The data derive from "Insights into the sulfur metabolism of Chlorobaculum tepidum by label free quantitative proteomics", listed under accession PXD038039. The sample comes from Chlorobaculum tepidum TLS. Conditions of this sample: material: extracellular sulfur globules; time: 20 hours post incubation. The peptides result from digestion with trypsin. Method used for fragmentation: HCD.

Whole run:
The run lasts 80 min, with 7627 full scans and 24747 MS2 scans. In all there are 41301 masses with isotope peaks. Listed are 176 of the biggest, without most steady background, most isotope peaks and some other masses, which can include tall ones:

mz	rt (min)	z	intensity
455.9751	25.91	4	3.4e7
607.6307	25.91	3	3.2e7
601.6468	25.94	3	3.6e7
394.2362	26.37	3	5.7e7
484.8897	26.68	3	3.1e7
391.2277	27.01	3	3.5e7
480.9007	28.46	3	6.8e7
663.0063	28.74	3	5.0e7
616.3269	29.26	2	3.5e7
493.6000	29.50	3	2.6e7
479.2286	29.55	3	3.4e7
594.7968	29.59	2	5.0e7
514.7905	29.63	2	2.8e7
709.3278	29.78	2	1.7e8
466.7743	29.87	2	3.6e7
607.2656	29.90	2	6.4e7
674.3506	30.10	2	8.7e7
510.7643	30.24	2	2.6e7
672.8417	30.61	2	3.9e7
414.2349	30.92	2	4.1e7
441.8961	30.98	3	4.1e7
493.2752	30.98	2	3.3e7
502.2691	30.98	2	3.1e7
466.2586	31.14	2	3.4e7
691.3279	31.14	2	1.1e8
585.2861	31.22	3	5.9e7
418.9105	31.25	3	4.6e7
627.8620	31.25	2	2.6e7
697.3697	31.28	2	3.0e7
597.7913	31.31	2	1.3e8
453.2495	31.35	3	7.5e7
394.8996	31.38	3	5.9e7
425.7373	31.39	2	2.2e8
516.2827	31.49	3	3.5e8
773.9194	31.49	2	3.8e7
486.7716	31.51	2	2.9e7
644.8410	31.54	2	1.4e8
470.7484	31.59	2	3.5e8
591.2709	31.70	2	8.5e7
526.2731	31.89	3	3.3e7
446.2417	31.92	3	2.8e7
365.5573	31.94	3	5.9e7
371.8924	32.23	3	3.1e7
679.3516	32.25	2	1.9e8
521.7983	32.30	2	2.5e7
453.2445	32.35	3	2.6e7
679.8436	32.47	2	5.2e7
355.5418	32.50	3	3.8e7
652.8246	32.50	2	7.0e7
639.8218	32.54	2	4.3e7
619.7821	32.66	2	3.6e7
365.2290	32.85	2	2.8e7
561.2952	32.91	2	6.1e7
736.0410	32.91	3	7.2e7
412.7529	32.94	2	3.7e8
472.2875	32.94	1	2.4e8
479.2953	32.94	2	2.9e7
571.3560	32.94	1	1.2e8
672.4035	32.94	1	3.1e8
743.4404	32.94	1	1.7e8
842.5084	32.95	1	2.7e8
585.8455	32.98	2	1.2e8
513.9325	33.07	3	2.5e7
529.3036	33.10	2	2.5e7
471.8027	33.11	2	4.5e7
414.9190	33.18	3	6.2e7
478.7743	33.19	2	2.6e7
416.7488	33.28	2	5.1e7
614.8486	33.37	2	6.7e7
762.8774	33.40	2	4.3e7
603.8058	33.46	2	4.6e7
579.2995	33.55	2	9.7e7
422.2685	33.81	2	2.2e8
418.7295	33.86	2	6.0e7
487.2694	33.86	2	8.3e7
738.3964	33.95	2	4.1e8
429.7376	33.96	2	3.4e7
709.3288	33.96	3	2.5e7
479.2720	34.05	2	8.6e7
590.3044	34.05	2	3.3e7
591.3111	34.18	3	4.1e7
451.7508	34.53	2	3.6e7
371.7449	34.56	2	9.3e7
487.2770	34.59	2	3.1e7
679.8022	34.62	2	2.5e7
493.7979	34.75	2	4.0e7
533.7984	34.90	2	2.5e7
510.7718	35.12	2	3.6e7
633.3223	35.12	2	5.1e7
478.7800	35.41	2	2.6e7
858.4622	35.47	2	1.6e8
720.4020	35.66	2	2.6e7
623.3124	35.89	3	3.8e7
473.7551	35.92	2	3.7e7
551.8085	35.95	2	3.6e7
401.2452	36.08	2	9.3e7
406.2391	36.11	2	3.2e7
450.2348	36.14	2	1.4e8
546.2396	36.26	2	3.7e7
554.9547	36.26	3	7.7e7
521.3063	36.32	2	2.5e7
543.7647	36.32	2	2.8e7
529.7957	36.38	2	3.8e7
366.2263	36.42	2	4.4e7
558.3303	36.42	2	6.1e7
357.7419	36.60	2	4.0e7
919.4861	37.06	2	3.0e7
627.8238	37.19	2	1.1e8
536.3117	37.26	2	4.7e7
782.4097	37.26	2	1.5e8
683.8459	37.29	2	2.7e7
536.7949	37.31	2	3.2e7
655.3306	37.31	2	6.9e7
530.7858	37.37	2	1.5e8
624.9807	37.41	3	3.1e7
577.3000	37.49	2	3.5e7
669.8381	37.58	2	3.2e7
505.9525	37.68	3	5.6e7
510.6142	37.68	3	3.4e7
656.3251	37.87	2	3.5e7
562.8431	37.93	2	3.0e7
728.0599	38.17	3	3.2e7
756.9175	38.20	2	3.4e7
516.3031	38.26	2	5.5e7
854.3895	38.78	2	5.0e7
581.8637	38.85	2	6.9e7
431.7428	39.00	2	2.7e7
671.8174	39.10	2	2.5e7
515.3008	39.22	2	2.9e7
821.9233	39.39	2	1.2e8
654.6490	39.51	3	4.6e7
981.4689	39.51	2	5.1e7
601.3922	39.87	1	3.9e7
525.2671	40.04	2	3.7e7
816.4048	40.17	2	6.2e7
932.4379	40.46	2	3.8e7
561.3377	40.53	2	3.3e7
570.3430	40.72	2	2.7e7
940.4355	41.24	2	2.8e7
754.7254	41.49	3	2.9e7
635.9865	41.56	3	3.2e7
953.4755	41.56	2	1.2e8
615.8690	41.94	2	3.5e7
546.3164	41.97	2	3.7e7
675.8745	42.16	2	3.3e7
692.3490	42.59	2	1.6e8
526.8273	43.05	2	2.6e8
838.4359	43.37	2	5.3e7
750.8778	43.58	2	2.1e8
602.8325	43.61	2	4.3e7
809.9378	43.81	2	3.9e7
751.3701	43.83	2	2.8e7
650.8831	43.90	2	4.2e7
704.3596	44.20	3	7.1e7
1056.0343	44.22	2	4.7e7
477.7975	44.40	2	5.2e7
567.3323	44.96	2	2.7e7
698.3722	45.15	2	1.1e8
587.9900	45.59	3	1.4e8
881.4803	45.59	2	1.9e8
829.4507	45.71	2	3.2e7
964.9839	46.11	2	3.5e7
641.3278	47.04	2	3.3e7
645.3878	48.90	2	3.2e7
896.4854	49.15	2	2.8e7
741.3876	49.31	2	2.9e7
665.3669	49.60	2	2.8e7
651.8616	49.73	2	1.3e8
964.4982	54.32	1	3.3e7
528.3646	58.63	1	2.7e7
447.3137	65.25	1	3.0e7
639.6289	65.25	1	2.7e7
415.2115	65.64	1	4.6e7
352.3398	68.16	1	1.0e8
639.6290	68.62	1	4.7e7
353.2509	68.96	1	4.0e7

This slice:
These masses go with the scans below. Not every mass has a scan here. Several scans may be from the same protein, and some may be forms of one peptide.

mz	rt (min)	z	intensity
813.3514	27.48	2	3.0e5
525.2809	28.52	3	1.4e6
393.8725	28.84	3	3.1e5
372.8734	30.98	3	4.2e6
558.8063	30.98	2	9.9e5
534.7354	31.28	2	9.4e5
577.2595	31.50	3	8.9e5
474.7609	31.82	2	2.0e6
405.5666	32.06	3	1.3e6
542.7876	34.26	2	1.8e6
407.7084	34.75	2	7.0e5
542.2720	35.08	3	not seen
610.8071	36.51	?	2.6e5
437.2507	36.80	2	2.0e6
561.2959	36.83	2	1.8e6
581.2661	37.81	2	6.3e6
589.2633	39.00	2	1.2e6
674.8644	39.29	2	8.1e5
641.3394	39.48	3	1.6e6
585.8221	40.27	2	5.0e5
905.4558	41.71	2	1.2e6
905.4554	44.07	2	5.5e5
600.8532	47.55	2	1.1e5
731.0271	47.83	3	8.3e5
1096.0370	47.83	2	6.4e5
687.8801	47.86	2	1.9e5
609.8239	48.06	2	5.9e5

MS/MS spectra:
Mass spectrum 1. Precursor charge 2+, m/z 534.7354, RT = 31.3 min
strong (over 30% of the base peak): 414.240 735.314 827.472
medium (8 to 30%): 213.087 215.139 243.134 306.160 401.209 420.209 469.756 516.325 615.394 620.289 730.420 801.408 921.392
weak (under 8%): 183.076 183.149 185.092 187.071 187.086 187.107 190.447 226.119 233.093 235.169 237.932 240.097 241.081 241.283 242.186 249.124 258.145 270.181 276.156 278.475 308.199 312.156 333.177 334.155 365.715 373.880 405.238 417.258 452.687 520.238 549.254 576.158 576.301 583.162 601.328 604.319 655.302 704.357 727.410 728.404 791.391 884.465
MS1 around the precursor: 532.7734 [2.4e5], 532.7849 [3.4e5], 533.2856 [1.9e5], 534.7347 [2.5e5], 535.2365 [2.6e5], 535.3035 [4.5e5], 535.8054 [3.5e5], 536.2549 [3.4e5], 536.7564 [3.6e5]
Proposed sequence: FWDAESGEK
Confidence: 99%
Protein: Phosphoribosylaminoimidazole-succinocarboxamide synthase (purC, Q8KDT4)
Peak identities:
y2-H2O: 258.145
y2: 276.156
a2: 306.160
y3: 333.177
b2: 334.155
y4: 420.209
y8-NH3++: 452.687
y5: 549.254
y6: 620.289
y7: 735.314
y8: 921.392

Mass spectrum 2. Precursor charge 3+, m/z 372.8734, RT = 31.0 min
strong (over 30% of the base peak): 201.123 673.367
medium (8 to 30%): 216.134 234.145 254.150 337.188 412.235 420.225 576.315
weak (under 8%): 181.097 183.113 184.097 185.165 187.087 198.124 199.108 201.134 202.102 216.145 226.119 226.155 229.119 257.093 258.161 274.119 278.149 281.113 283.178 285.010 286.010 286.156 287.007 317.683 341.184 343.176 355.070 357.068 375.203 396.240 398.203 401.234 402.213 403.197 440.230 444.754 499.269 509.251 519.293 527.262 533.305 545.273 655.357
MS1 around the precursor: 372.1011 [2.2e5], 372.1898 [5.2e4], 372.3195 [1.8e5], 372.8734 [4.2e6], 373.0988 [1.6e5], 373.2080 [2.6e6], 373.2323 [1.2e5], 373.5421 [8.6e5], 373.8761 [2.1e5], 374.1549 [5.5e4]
Proposed sequence: DISKPGVWSK
Confidence: 99%
Protein: Uncharacterized protein (CT0347, Q8KFH9)
Peak identities:
a2: 201.123
y3-NH3++: 202.102
y2-H2O: 216.134
int. KP: 226.155
b2: 229.119
y2: 234.145
int. PGV: 254.150
int. VW-CO: 258.161
int. WS: 274.119
int. KPG: 283.178
int. VW: 286.156
y6++: 337.188
int. GVW: 343.176
y7++: 401.234
y3-H2O: 402.213
y3-NH3: 403.197
y3: 420.225
int. PGVW: 440.230
y8++: 444.754
y4: 519.293
int. PGVWS: 527.262
y5: 576.315
y6-H2O: 655.357
y6: 673.367

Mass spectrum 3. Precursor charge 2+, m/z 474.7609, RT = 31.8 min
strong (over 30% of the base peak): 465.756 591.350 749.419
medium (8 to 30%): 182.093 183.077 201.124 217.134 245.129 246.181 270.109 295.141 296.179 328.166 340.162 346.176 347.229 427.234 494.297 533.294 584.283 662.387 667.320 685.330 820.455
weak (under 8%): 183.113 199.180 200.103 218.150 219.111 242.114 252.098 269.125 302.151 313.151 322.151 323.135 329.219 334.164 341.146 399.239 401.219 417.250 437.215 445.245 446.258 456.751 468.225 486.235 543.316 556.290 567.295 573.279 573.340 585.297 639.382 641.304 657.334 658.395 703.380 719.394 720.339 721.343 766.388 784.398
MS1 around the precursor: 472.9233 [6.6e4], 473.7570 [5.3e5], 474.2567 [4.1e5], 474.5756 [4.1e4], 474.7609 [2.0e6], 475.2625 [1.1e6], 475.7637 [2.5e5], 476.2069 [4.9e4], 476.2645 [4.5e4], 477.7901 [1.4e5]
Proposed sequence: QASAPFTVK
Confidence: 99%
Protein: Thiol:disulfide interchange protein DsbD (dsbD, Q8KDH5)
Peak identities:
b2-H2O: 182.093
b2-NH3: 183.077
int. TV-H2O: 183.113
b2: 200.103
int. TV: 201.124
int. PF-CO: 217.134
int. PF: 245.129
y2: 246.181
b3-H2O: 269.125
b3-NH3: 270.109
y5++: 296.179
int. PFT-H2O: 328.166
y3-H2O: 329.219
b4-H2O: 340.162
b4-NH3: 341.146
int. PFT: 346.176
y3: 347.229
b5-H2O: 437.215
int. PFTV: 445.245
precursor-H2O++: 465.756
y4: 494.297
y5-H2O: 573.340
b6-H2O: 584.283
y5: 591.350
y6: 662.387
b7-H2O: 685.330
y7: 749.419
b8-H2O: 784.398
y8: 820.455

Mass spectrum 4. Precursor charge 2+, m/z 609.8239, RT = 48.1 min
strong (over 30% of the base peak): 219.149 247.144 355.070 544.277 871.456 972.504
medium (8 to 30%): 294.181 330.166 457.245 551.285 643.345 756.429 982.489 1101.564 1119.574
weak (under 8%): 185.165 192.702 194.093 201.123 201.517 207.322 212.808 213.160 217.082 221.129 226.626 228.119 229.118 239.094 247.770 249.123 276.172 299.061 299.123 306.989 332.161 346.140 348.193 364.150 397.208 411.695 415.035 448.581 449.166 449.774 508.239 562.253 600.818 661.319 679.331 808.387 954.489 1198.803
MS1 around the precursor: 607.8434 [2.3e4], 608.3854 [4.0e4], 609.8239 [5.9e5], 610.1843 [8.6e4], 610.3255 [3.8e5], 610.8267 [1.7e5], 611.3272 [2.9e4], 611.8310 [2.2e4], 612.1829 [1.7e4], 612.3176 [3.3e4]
Proposed sequence: VFTDIVSYFK
Confidence: 99%
Protein: S-adenosylmethionine:tRNA ribosyltransferase-isomerase (queA-2, Q8KCU4)
Peak identities:
int. IV-CO: 185.165
int. DI-CO: 201.123
int. IV: 213.160
int. TD: 217.082
a2: 219.149
int. FT-CO: 221.129
int. DI: 229.118
b2: 247.144
int. FT: 249.123
y2-H2O: 276.172
y2: 294.181
int. TDI: 330.166
int. FTD-H2O: 346.140
b3: 348.193
int. FTD: 364.150
y3: 457.245
y4: 544.277
y9-H2O++: 551.285
precursor-H2O++: 600.818
y5: 643.345
y6: 756.429
y7: 871.456
y8-H2O: 954.489
y8: 972.504
y9-H2O: 1101.564
y9: 1119.574

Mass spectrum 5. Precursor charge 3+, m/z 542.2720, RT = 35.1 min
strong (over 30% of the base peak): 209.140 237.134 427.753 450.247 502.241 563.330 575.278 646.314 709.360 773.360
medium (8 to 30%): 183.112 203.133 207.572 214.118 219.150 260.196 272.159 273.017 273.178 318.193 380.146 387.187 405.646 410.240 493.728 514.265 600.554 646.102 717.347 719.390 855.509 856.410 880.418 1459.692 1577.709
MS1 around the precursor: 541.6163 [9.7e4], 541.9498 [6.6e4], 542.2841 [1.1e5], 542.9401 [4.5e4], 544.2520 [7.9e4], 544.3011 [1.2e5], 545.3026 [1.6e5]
Proposed sequence: LAGSVVAM(ox)YAAGGANEK
Confidence: 90%
Protein: DUF2723 domain-containing protein (CT2009, Q8KAY9)
Peak identities:
b5-H2O: 410.240
y6: 575.278
y7: 646.314
y8: 717.347
y9: 880.418

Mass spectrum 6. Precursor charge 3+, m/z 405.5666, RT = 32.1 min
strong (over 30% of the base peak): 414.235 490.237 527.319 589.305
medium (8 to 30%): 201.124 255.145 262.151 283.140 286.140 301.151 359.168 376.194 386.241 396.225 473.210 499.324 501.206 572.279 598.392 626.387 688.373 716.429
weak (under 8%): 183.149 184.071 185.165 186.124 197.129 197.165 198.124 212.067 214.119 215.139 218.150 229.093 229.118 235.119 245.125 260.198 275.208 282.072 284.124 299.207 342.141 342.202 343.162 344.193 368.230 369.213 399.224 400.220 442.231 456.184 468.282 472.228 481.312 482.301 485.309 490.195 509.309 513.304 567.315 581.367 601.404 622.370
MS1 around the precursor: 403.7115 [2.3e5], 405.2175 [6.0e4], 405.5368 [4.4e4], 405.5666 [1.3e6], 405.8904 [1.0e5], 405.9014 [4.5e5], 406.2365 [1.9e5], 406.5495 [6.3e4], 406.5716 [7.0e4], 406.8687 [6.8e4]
Proposed sequence: KGDLLVVNNSR
Confidence: 99%
Protein: S-adenosylmethionine:tRNA ribosyltransferase-isomerase (queA-2, Q8KCU4)
Peak identities:
b2: 186.124
int. DL-CO: 201.124
int. VN: 214.119
int. NN: 229.093
int. DL: 229.118
y2-NH3: 245.125
y2: 262.151
b3-H2O: 283.140
b3-NH3: 284.124
int. GDL: 286.140
b3: 301.151
int. DLL: 342.202
y3-NH3: 359.168
y3: 376.194
a4: 386.241
b4-H2O: 396.225
int. GDLL: 399.224
b4: 414.235
y4-H2O: 472.228
y4-NH3: 473.210
y4: 490.237
a5: 499.324
b5-H2O: 509.309
b5: 527.319
y5-NH3: 572.279
y5: 589.305
a6: 598.392
b6: 626.387
y6: 688.373

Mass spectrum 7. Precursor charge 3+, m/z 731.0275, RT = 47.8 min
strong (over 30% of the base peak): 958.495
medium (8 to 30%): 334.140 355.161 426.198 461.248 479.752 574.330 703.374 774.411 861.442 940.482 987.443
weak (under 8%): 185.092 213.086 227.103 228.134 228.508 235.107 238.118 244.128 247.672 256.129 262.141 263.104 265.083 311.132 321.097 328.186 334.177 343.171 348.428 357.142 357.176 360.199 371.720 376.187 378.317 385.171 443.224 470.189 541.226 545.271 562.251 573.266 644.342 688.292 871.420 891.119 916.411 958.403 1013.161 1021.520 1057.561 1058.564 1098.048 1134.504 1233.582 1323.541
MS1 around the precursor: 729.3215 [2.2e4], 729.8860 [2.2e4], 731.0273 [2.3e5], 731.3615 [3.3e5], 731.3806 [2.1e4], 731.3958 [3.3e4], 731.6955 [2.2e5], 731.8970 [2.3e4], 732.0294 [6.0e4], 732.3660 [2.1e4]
Proposed sequence: ADFLDPEQAFVPSAELTANR
Confidence: 99%
Protein: Thiol:disulfide interchange protein DsbD (dsbD, Q8KDH5)
Peak identities:
int. PS: 185.092
int. DP: 213.086
int. PE: 227.103
int. DF-CO: 235.107
int. PSA-H2O: 238.118
int. PSA: 256.129
int. DF: 263.104
b3: 334.140
y3-NH3: 343.171
int. PEQ: 355.161
y3: 360.199
int. DFL: 376.187
int. PSAE: 385.171
int. PEQA: 426.198
y4: 461.248
int. DPEQ: 470.189
y9++: 479.752
b5: 562.251
int. PEQAF: 573.266
y5: 574.330
y6: 703.374
y7: 774.411
y8: 861.442
b8: 916.411
y9-H2O: 940.482
y9: 958.495
b9: 987.443
y10: 1057.561
y10 isotope: 1058.564
b10: 1134.504
b11: 1233.582

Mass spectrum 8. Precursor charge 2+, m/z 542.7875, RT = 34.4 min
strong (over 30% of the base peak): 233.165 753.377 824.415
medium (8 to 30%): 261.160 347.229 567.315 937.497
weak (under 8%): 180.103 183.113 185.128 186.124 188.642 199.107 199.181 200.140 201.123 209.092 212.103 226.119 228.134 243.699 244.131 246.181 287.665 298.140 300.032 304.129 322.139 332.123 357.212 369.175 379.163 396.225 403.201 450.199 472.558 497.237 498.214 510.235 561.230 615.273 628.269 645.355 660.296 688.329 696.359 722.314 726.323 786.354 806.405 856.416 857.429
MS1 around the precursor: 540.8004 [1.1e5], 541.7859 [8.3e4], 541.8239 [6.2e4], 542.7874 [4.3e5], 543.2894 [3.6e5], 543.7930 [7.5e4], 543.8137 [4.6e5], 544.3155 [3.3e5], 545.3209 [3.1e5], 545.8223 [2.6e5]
Proposed sequence: FLAGEGYTVK
Confidence: 99%
Protein: NAD-dependent epimerase/dehydratase domain-containing protein (CT0189, Q8KFY1)
Peak identities:
int. TV-H2O: 183.113
int. LA: 185.128
int. TV: 201.123
a2: 233.165
y2: 246.181
b2: 261.160
int. GYT-H2O: 304.129
int. GYT: 322.139
y3: 347.229
y5: 567.315
y6: 696.359
y7: 753.377
y8-H2O: 806.405
y8: 824.415
y9: 937.497

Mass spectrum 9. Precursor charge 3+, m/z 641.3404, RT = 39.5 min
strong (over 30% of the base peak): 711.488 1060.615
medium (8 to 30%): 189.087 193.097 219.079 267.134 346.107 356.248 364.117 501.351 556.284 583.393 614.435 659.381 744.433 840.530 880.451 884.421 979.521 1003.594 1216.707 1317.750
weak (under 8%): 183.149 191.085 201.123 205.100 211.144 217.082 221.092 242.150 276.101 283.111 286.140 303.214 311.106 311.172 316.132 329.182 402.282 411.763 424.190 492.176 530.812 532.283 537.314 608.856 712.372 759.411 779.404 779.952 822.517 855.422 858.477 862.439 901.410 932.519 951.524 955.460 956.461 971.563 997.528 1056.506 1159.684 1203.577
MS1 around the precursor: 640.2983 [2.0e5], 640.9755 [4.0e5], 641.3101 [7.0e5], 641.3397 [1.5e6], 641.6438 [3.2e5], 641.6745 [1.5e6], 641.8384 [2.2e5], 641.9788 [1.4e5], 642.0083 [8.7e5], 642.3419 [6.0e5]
Proposed sequence: DTM(ox)AGLTGVGYEPLVVRK
Confidence: 99%
Protein: Uncharacterized protein (CT0347, Q8KFH9)
Peak identities:
int. PL-CO: 183.149
a2: 189.087
int. M(ox)A-CO: 191.085
int. GY-CO: 193.097
int. PL: 211.144
b2: 217.082
int. M(ox)A: 219.079
int. GY: 221.092
int. AGL: 242.150
int. M(ox)AG: 276.101
y2: 303.214
int. GLTG: 329.182
b3-H2O: 346.107
y6++: 356.248
b3: 364.117
y3: 402.282
y7-H2O++: 411.763
b5: 492.176
y4: 501.351
y9++: 530.812
y11++: 608.856
y5: 614.435
y12++: 659.381
y6: 711.488
y14++: 744.433
y15++: 779.952
y7-H2O: 822.517
y7: 840.530
b10-CH4SO: 855.422
b10-H2O: 901.410
y8: 1003.594
y9: 1060.615
y10: 1159.684
y11: 1216.707
y12: 1317.750
Looks chimeric with: MTTVDGLFTAGDGVGASGHK (3+, m/z 640.98): y6 556.284, y8 712.372, y10 884.421, y11 955.460, y12 1056.506, y13 1203.577

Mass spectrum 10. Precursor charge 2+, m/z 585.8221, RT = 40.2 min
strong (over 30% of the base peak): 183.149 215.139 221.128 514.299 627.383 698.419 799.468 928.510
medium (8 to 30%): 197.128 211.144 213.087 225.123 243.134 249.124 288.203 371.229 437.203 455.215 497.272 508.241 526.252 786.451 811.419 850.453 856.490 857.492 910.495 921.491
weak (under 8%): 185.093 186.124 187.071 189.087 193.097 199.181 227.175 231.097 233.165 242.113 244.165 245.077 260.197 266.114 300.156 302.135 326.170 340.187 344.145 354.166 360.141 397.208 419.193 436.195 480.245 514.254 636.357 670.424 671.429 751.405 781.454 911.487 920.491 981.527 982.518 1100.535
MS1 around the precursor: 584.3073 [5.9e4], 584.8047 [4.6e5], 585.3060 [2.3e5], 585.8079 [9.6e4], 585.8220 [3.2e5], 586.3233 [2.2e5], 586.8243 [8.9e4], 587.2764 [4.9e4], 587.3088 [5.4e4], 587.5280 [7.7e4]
Proposed sequence: ELETALPELR
Confidence: 99%
Protein: DUF2723 domain-containing protein (CT2009, Q8KAY9)
Peak identities:
int. LP-CO: 183.149
int. LP: 211.144
int. ET-H2O: 213.087
a2: 215.139
b2-H2O: 225.123
int. ET: 231.097
b2: 243.134
y2: 288.203
int. ETA: 302.135
int. LPE: 340.187
b3-H2O: 354.166
b4-H2O: 455.215
y4-NH3: 497.272
y4: 514.299
b5-H2O: 526.252
y5: 627.383
y6: 698.419
y7-H2O: 781.454
y7: 799.468
y8-H2O: 910.495
y8-NH3: 911.487
y8: 928.510

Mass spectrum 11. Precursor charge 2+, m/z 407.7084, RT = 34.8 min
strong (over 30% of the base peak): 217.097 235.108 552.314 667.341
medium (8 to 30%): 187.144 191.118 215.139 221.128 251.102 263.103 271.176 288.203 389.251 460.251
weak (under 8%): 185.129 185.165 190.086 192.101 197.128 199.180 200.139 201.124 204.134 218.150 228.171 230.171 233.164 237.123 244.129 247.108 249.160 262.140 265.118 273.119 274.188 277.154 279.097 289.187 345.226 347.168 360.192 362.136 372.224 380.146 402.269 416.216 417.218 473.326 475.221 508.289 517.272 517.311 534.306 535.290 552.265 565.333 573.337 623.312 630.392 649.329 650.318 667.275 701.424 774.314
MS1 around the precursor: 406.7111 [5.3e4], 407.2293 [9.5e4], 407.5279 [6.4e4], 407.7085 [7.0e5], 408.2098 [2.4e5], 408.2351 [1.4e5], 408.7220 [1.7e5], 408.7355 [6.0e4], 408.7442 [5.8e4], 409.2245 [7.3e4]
Proposed sequence: no peptide assigned

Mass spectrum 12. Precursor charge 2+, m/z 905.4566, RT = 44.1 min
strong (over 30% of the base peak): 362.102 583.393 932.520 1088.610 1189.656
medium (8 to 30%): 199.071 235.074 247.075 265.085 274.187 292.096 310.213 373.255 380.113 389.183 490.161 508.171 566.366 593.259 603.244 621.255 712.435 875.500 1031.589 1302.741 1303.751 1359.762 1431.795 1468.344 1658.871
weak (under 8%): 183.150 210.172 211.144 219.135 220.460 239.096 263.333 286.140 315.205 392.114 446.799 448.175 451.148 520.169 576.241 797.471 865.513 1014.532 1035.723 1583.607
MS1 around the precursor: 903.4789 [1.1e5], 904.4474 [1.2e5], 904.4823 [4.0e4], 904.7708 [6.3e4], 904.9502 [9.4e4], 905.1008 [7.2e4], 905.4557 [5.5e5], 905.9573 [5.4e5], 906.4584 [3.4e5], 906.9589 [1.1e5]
Proposed sequence: DTM(diox)AGLTGVGYEPLVVR
Confidence: 90%
Protein: Uncharacterized protein (CT0347, Q8KFH9)
Peak identities:
int. PL-CO: 183.150
b2-H2O: 199.071
int. PL: 211.144
int. M(diox)A: 235.074
int. TM(diox)-H2O: 247.075
int. TM(diox): 265.085
y2: 274.187
int. M(diox)AG: 292.096
int. PLV: 310.213
b3-H2O: 362.102
y3: 373.255
b3: 380.113
b4: 451.148
b5-H2O: 490.161
b5: 508.171
y5-NH3: 566.366
y5: 583.393
a6: 593.259
b6-H2O: 603.244
b6: 621.255
y6: 712.435
y7: 875.500
y8: 932.520
y9: 1031.589
y10: 1088.610
y11: 1189.656
y12: 1302.741
y13: 1359.762

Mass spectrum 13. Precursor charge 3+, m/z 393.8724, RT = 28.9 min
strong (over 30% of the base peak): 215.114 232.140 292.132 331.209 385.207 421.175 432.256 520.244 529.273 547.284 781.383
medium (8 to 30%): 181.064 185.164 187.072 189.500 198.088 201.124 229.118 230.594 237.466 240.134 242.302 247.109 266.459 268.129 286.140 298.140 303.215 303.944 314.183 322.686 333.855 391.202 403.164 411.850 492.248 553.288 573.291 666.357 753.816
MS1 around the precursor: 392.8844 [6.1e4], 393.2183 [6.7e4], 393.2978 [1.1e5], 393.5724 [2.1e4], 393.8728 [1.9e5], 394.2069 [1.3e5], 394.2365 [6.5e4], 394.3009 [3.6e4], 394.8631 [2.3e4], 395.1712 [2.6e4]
Proposed sequence: LDAVDAYEKR
Confidence: 98%
Protein: Type III restriction system endonuclease (res, Q8KDY3)
Peak identities:
a2: 201.124
b2: 229.118
y2: 303.215
y3: 432.256
y5: 666.357
y6: 781.383

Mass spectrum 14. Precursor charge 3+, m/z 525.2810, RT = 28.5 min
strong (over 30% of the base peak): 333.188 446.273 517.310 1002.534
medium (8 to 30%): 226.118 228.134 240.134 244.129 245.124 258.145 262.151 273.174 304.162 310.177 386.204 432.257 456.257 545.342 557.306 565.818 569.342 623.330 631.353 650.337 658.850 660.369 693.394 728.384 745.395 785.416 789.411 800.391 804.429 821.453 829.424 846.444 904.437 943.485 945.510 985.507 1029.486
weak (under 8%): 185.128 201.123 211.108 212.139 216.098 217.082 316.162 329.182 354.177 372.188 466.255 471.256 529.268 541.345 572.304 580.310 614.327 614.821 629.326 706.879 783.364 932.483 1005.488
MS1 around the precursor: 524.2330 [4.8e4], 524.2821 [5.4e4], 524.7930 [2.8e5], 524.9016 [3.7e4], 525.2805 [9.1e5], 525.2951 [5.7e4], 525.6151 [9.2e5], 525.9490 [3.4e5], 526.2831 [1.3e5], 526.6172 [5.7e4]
Proposed sequence: GSIADKGVTNNAIASR
Confidence: 99%
Protein: Phosphoribosylaminoimidazole-succinocarboxamide synthase (purC, Q8KDT4)
Peak identities:
int. IA: 185.128
int. SI: 201.123
int. TN: 216.098
b3-H2O: 240.134
int. DK: 244.129
y2-NH3: 245.124
b3: 258.145
y2: 262.151
y3-NH3: 316.162
b4: 329.182
y3: 333.188
int. ADKG: 372.188
y4: 446.273
y5: 517.310
b11++: 529.268
y11-NH3++: 557.306
y11++: 565.818
b6: 572.304
y6-NH3: 614.327
y12-NH3++: 614.821
y12++: 623.330
b7: 629.326
y6: 631.353
y13-NH3++: 650.337
y13++: 658.850
y14-NH3++: 706.879
y7: 745.395
y8-NH3: 829.424
y8: 846.444
b10: 943.485
y9: 945.510
y10-NH3: 985.507
y10: 1002.534

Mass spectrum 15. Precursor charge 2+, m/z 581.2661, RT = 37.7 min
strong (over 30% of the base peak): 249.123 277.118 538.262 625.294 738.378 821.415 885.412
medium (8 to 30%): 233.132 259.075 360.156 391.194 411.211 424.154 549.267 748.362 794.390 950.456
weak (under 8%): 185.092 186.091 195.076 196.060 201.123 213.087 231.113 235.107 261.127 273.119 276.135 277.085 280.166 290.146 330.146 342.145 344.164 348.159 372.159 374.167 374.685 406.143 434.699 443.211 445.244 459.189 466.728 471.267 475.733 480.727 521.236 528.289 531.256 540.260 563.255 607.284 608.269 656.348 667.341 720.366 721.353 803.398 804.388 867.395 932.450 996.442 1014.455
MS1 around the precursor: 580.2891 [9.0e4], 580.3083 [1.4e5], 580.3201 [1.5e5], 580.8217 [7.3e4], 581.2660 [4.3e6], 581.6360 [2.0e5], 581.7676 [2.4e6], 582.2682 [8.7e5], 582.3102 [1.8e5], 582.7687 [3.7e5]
Proposed sequence: FEM(ox)LSFTDR
Confidence: 99%
Protein: Uncharacterized protein (CT0347, Q8KFH9)
Peak identities:
int. LS: 201.123
int. M(ox)L-CO: 233.132
int. SF: 235.107
a2: 249.123
int. EM(ox)-H2O: 259.075
int. M(ox)L: 261.127
y2-NH3: 273.119
int. EM(ox): 277.085
b2: 277.118
y2: 290.146
int. M(ox)LS-H2O: 330.146
int. M(ox)LS: 348.159
b3-CH4SO: 360.156
y3-NH3: 374.167
y3: 391.194
b3-H2O: 406.143
y7-CH4SO++: 411.211
b3: 424.154
y7-NH3++: 434.699
y7++: 443.211
y4-NH3: 521.236
y4: 538.262
precursor-CH4SO++: 549.267
y5-H2O: 607.284
y5-NH3: 608.269
y5: 625.294
y6-H2O: 720.366
y6-NH3: 721.353
y6: 738.378
y7-CH4SO: 821.415
y7-H2O: 867.395
y7: 885.412
y8-CH4SO: 950.456
y8-H2O: 996.442
y8: 1014.455

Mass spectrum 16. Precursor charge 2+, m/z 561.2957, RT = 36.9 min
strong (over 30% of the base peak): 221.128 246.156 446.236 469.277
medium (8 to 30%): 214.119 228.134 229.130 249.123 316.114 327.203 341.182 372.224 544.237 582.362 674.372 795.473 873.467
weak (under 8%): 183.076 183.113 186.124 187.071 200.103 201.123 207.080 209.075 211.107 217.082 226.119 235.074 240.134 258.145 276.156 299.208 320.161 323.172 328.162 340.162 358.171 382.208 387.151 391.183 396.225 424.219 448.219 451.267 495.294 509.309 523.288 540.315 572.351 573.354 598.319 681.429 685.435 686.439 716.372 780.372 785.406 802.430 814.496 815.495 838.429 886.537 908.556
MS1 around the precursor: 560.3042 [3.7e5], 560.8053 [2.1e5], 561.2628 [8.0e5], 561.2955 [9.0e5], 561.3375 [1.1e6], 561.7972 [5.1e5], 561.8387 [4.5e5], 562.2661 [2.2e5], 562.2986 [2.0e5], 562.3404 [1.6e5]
Proposed sequence: TFAQLGIDEK
Confidence: 99%
Protein: dITP/XTP pyrophosphatase (CT0330, Q8KFJ6)
Peak identities:
a2: 221.128
b2: 249.123
y2-H2O: 258.145
y2: 276.156
b3: 320.161
y3: 391.183
b4: 448.219
y6: 674.372
y7-NH3: 785.406
y7: 802.430
y8: 873.467
Looks chimeric with: GGVINVIPPQK (2+, m/z 561.34): b3 214.119, b4 327.203, y3 372.224, y4 469.277, b6 540.315, y5 582.362, y6 681.429, y7 795.473, y8 908.556

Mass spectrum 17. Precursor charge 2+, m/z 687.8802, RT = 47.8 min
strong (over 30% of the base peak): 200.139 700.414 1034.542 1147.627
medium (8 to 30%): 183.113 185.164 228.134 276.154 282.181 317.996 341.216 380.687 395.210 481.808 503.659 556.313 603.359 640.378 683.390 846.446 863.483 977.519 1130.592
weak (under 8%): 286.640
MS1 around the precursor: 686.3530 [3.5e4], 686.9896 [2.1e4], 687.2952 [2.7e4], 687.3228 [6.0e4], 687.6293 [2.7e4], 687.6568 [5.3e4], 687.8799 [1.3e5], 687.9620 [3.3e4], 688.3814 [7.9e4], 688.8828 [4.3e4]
Proposed sequence: NLLGNYPPLFAR
Confidence: 99%
Protein: DUF2723 domain-containing protein (CT2009, Q8KAY9)
Peak identities:
a2: 200.139
b2: 228.134
b3: 341.216
y5: 603.359
y6-NH3: 683.390
y6: 700.414
y7-NH3: 846.446
y7: 863.483
y8: 977.519
y9: 1034.542
y10-NH3: 1130.592
y10: 1147.627

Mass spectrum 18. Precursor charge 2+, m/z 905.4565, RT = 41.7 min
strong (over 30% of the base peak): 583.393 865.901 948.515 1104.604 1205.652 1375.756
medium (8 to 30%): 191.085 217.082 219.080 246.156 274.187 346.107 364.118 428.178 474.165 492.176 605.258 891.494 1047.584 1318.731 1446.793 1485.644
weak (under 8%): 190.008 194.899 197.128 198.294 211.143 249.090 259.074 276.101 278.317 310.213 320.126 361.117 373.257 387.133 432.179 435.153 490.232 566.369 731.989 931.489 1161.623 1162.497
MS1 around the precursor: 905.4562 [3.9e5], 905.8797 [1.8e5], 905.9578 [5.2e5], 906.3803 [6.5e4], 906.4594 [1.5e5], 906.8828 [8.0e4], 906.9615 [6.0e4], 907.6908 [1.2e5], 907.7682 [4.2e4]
Proposed sequence: none found

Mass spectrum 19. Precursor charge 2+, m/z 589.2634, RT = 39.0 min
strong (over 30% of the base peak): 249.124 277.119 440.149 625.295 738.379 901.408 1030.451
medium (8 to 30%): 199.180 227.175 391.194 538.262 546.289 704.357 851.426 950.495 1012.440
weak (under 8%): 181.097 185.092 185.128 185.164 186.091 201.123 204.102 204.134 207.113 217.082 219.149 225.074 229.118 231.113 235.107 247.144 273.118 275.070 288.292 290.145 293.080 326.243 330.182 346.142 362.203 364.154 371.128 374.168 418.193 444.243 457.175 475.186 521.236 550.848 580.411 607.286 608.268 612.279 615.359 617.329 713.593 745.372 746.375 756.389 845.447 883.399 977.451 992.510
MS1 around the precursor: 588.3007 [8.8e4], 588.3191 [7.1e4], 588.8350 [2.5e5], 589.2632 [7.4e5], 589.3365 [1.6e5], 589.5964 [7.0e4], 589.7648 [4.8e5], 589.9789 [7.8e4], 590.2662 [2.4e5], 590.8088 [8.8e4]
Compared with scan 15, this peptide measures about 15.99 Da heavier. Shared peaks include that scan's b2, y2, y3, y4, y5 and y6. Shifted by that mass: scan 15's b3 to 440.149, y7 to 901.408, y8 to 1030.451.
Proposed sequence: FEM(diox)LSFTDR
Confidence: 90%
Protein: Uncharacterized protein (CT0347, Q8KFH9)
Peak identities:
int. LS: 201.123
int. SF-CO: 207.113
int. TD: 217.082
int. SF: 235.107
a2: 249.124
y2-NH3: 273.118
int. EM(diox)-H2O: 275.070
b2: 277.119
y2: 290.145
int. EM(diox): 293.080
int. M(diox)LS-H2O: 346.142
int. M(diox)LS: 364.154
y3-NH3: 374.168
y3: 391.194
b3: 440.149
y4-NH3: 521.236
y4: 538.262
y5-H2O: 607.286
y5-NH3: 608.268
y5: 625.295
y6: 738.379
y7-H2O: 883.399
y7: 901.408
y8-H2O: 1012.440
y8: 1030.451

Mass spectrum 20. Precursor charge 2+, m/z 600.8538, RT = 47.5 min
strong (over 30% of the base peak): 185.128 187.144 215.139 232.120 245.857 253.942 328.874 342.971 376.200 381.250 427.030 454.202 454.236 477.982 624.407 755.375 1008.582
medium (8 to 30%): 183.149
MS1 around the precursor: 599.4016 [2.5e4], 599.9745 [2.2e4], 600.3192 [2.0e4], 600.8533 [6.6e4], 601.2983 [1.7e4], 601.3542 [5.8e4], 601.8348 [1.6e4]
Proposed sequence: unassigned

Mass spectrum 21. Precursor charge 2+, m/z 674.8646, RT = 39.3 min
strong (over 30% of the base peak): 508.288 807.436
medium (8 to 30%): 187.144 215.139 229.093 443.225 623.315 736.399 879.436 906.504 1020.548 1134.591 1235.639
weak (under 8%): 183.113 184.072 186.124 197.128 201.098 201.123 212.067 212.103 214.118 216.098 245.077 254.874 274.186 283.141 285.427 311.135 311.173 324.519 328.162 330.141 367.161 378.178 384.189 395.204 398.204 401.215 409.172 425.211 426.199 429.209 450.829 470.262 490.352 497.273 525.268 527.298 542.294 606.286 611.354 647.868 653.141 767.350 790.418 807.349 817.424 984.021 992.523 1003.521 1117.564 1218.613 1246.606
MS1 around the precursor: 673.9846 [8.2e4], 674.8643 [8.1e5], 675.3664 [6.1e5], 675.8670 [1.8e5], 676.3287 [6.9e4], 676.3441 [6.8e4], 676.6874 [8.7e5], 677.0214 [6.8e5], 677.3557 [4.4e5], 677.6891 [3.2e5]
Proposed sequence: ITNNVALDLGYR
Confidence: 99%
Protein: Tia invasion determinant-related protein (CT0517, Q8KF15)
Peak identities:
int. NV-CO: 186.124
a2: 187.144
b2-H2O: 197.128
int. NN-CO: 201.098
int. NV: 214.118
b2: 215.139
int. TN: 216.098
int. NN: 229.093
b3-H2O: 311.173
int. NNV: 328.162
int. TNN: 330.141
y3-NH3: 378.178
y3: 395.204
b4-H2O: 425.211
b4-NH3: 426.199
int. TNNV: 429.209
b4: 443.225
y4: 508.288
b5-NH3: 525.268
b5: 542.294
y5-NH3: 606.286
y5: 623.315
y6: 736.399
y7: 807.436
y8: 906.504
y9-NH3: 1003.521
y9: 1020.548
y10-NH3: 1117.564
y10: 1134.591
y11-NH3: 1218.613
y11: 1235.639

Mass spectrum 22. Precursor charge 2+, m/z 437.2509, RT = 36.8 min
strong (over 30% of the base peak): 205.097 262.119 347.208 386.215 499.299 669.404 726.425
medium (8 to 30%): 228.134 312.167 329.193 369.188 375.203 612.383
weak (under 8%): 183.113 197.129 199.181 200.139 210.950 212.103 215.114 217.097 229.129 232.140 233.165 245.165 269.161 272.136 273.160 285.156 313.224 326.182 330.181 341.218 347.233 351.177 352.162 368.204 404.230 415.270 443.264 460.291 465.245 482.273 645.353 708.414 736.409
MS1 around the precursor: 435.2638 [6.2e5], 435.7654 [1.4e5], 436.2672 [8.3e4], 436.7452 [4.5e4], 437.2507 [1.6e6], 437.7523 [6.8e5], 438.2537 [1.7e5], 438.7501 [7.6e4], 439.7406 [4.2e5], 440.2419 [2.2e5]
Proposed sequence: FGGLIGPGR
Confidence: 99%
Protein: NAD-dependent epimerase/dehydratase domain-containing protein (CT0189, Q8KFY1)
Peak identities:
b2: 205.097
int. GPG: 212.103
y2-NH3: 215.114
int. GGL: 228.134
y2: 232.140
b3: 262.119
y3-NH3: 312.167
y3: 329.193
int. GGLI: 341.218
a4: 347.208
y4-H2O: 368.204
y4-NH3: 369.188
b4: 375.203
y4: 386.215
y5-NH3: 482.273
y5: 499.299
y6: 612.383
y7: 669.404
y8: 726.425

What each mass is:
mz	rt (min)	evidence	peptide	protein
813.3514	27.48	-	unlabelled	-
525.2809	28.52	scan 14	GSIADKGVTNNAIASR	purC
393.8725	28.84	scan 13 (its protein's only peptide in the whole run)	LDAVDAYEKR	res (rests on one peptide)
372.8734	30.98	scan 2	DISKPGVWSK	Uncharacterized protein (Q8KFH9)
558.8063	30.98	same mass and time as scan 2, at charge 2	DISKPGVWSK	Uncharacterized protein (Q8KFH9)
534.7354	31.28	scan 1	FWDAESGEK	purC
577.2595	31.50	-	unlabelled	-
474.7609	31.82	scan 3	QASAPFTVK	dsbD
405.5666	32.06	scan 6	KGDLLVVNNSR	queA-2
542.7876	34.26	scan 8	FLAGEGYTVK	NAD-dependent epimerase/dehydratase domain-containing protein (Q8KFY1)
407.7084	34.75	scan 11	unlabelled	-
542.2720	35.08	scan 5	LAGSVVAM(ox)YAAGGANEK	DUF2723 domain-containing protein (Q8KAY9)
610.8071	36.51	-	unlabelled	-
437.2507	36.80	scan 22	FGGLIGPGR	NAD-dependent epimerase/dehydratase domain-containing protein (Q8KFY1)
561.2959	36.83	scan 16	TFAQLGIDEK	CT0330
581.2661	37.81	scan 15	FEM(ox)LSFTDR	Uncharacterized protein (Q8KFH9)
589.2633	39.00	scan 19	FEM(diox)LSFTDR	Uncharacterized protein (Q8KFH9)
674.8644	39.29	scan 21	ITNNVALDLGYR	Tia invasion determinant-related protein (Q8KF15)
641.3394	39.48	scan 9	DTM(ox)AGLTGVGYEPLVVRK	Uncharacterized protein (Q8KFH9)
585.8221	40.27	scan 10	ELETALPELR	DUF2723 domain-containing protein (Q8KAY9)
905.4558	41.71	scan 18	unlabelled	-
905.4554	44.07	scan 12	DTM(diox)AGLTGVGYEPLVVR	Uncharacterized protein (Q8KFH9)
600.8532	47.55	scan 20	unlabelled	-
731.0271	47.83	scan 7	ADFLDPEQAFVPSAELTANR	dsbD
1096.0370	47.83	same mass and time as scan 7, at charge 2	ADFLDPEQAFVPSAELTANR	dsbD
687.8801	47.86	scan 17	NLLGNYPPLFAR	DUF2723 domain-containing protein (Q8KAY9)
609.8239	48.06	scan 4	VFTDIVSYFK	queA-2

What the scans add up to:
- Scans 1 and 14: 2 peptides of Phosphoribosylaminoimidazole-succinocarboxamide synthase (purC, Q8KDT4). These scans cover residues 41-56 and 200-208 of its 235 residues.
- Scans 2, 9, 12, 15 and 19: 4 peptides of Uncharacterized protein (CT0347, Q8KFH9). These scans cover residues 92-110 and 115-132 of its 181 residues.
- Scans 3 and 7: 2 peptides of Thiol:disulfide interchange protein DsbD (dsbD, Q8KDH5). These scans cover residues 12-31 and 96-104 of its 607 residues.
- Scans 4 and 6: 2 peptides of S-adenosylmethionine:tRNA ribosyltransferase-isomerase (queA-2, Q8KCU4). These scans cover residues 42-62 of its 346 residues.
- Scans 5, 10 and 17: 3 peptides of DUF2723 domain-containing protein (CT2009, Q8KAY9). These scans cover residues 743-754, 807-823 and 869-878 of its 886 residues.
- Scans 8 and 22: 2 peptides of NAD-dependent epimerase/dehydratase domain-containing protein (CT0189, Q8KFY1). These scans cover residues 21-30 and 161-169 of its 278 residues.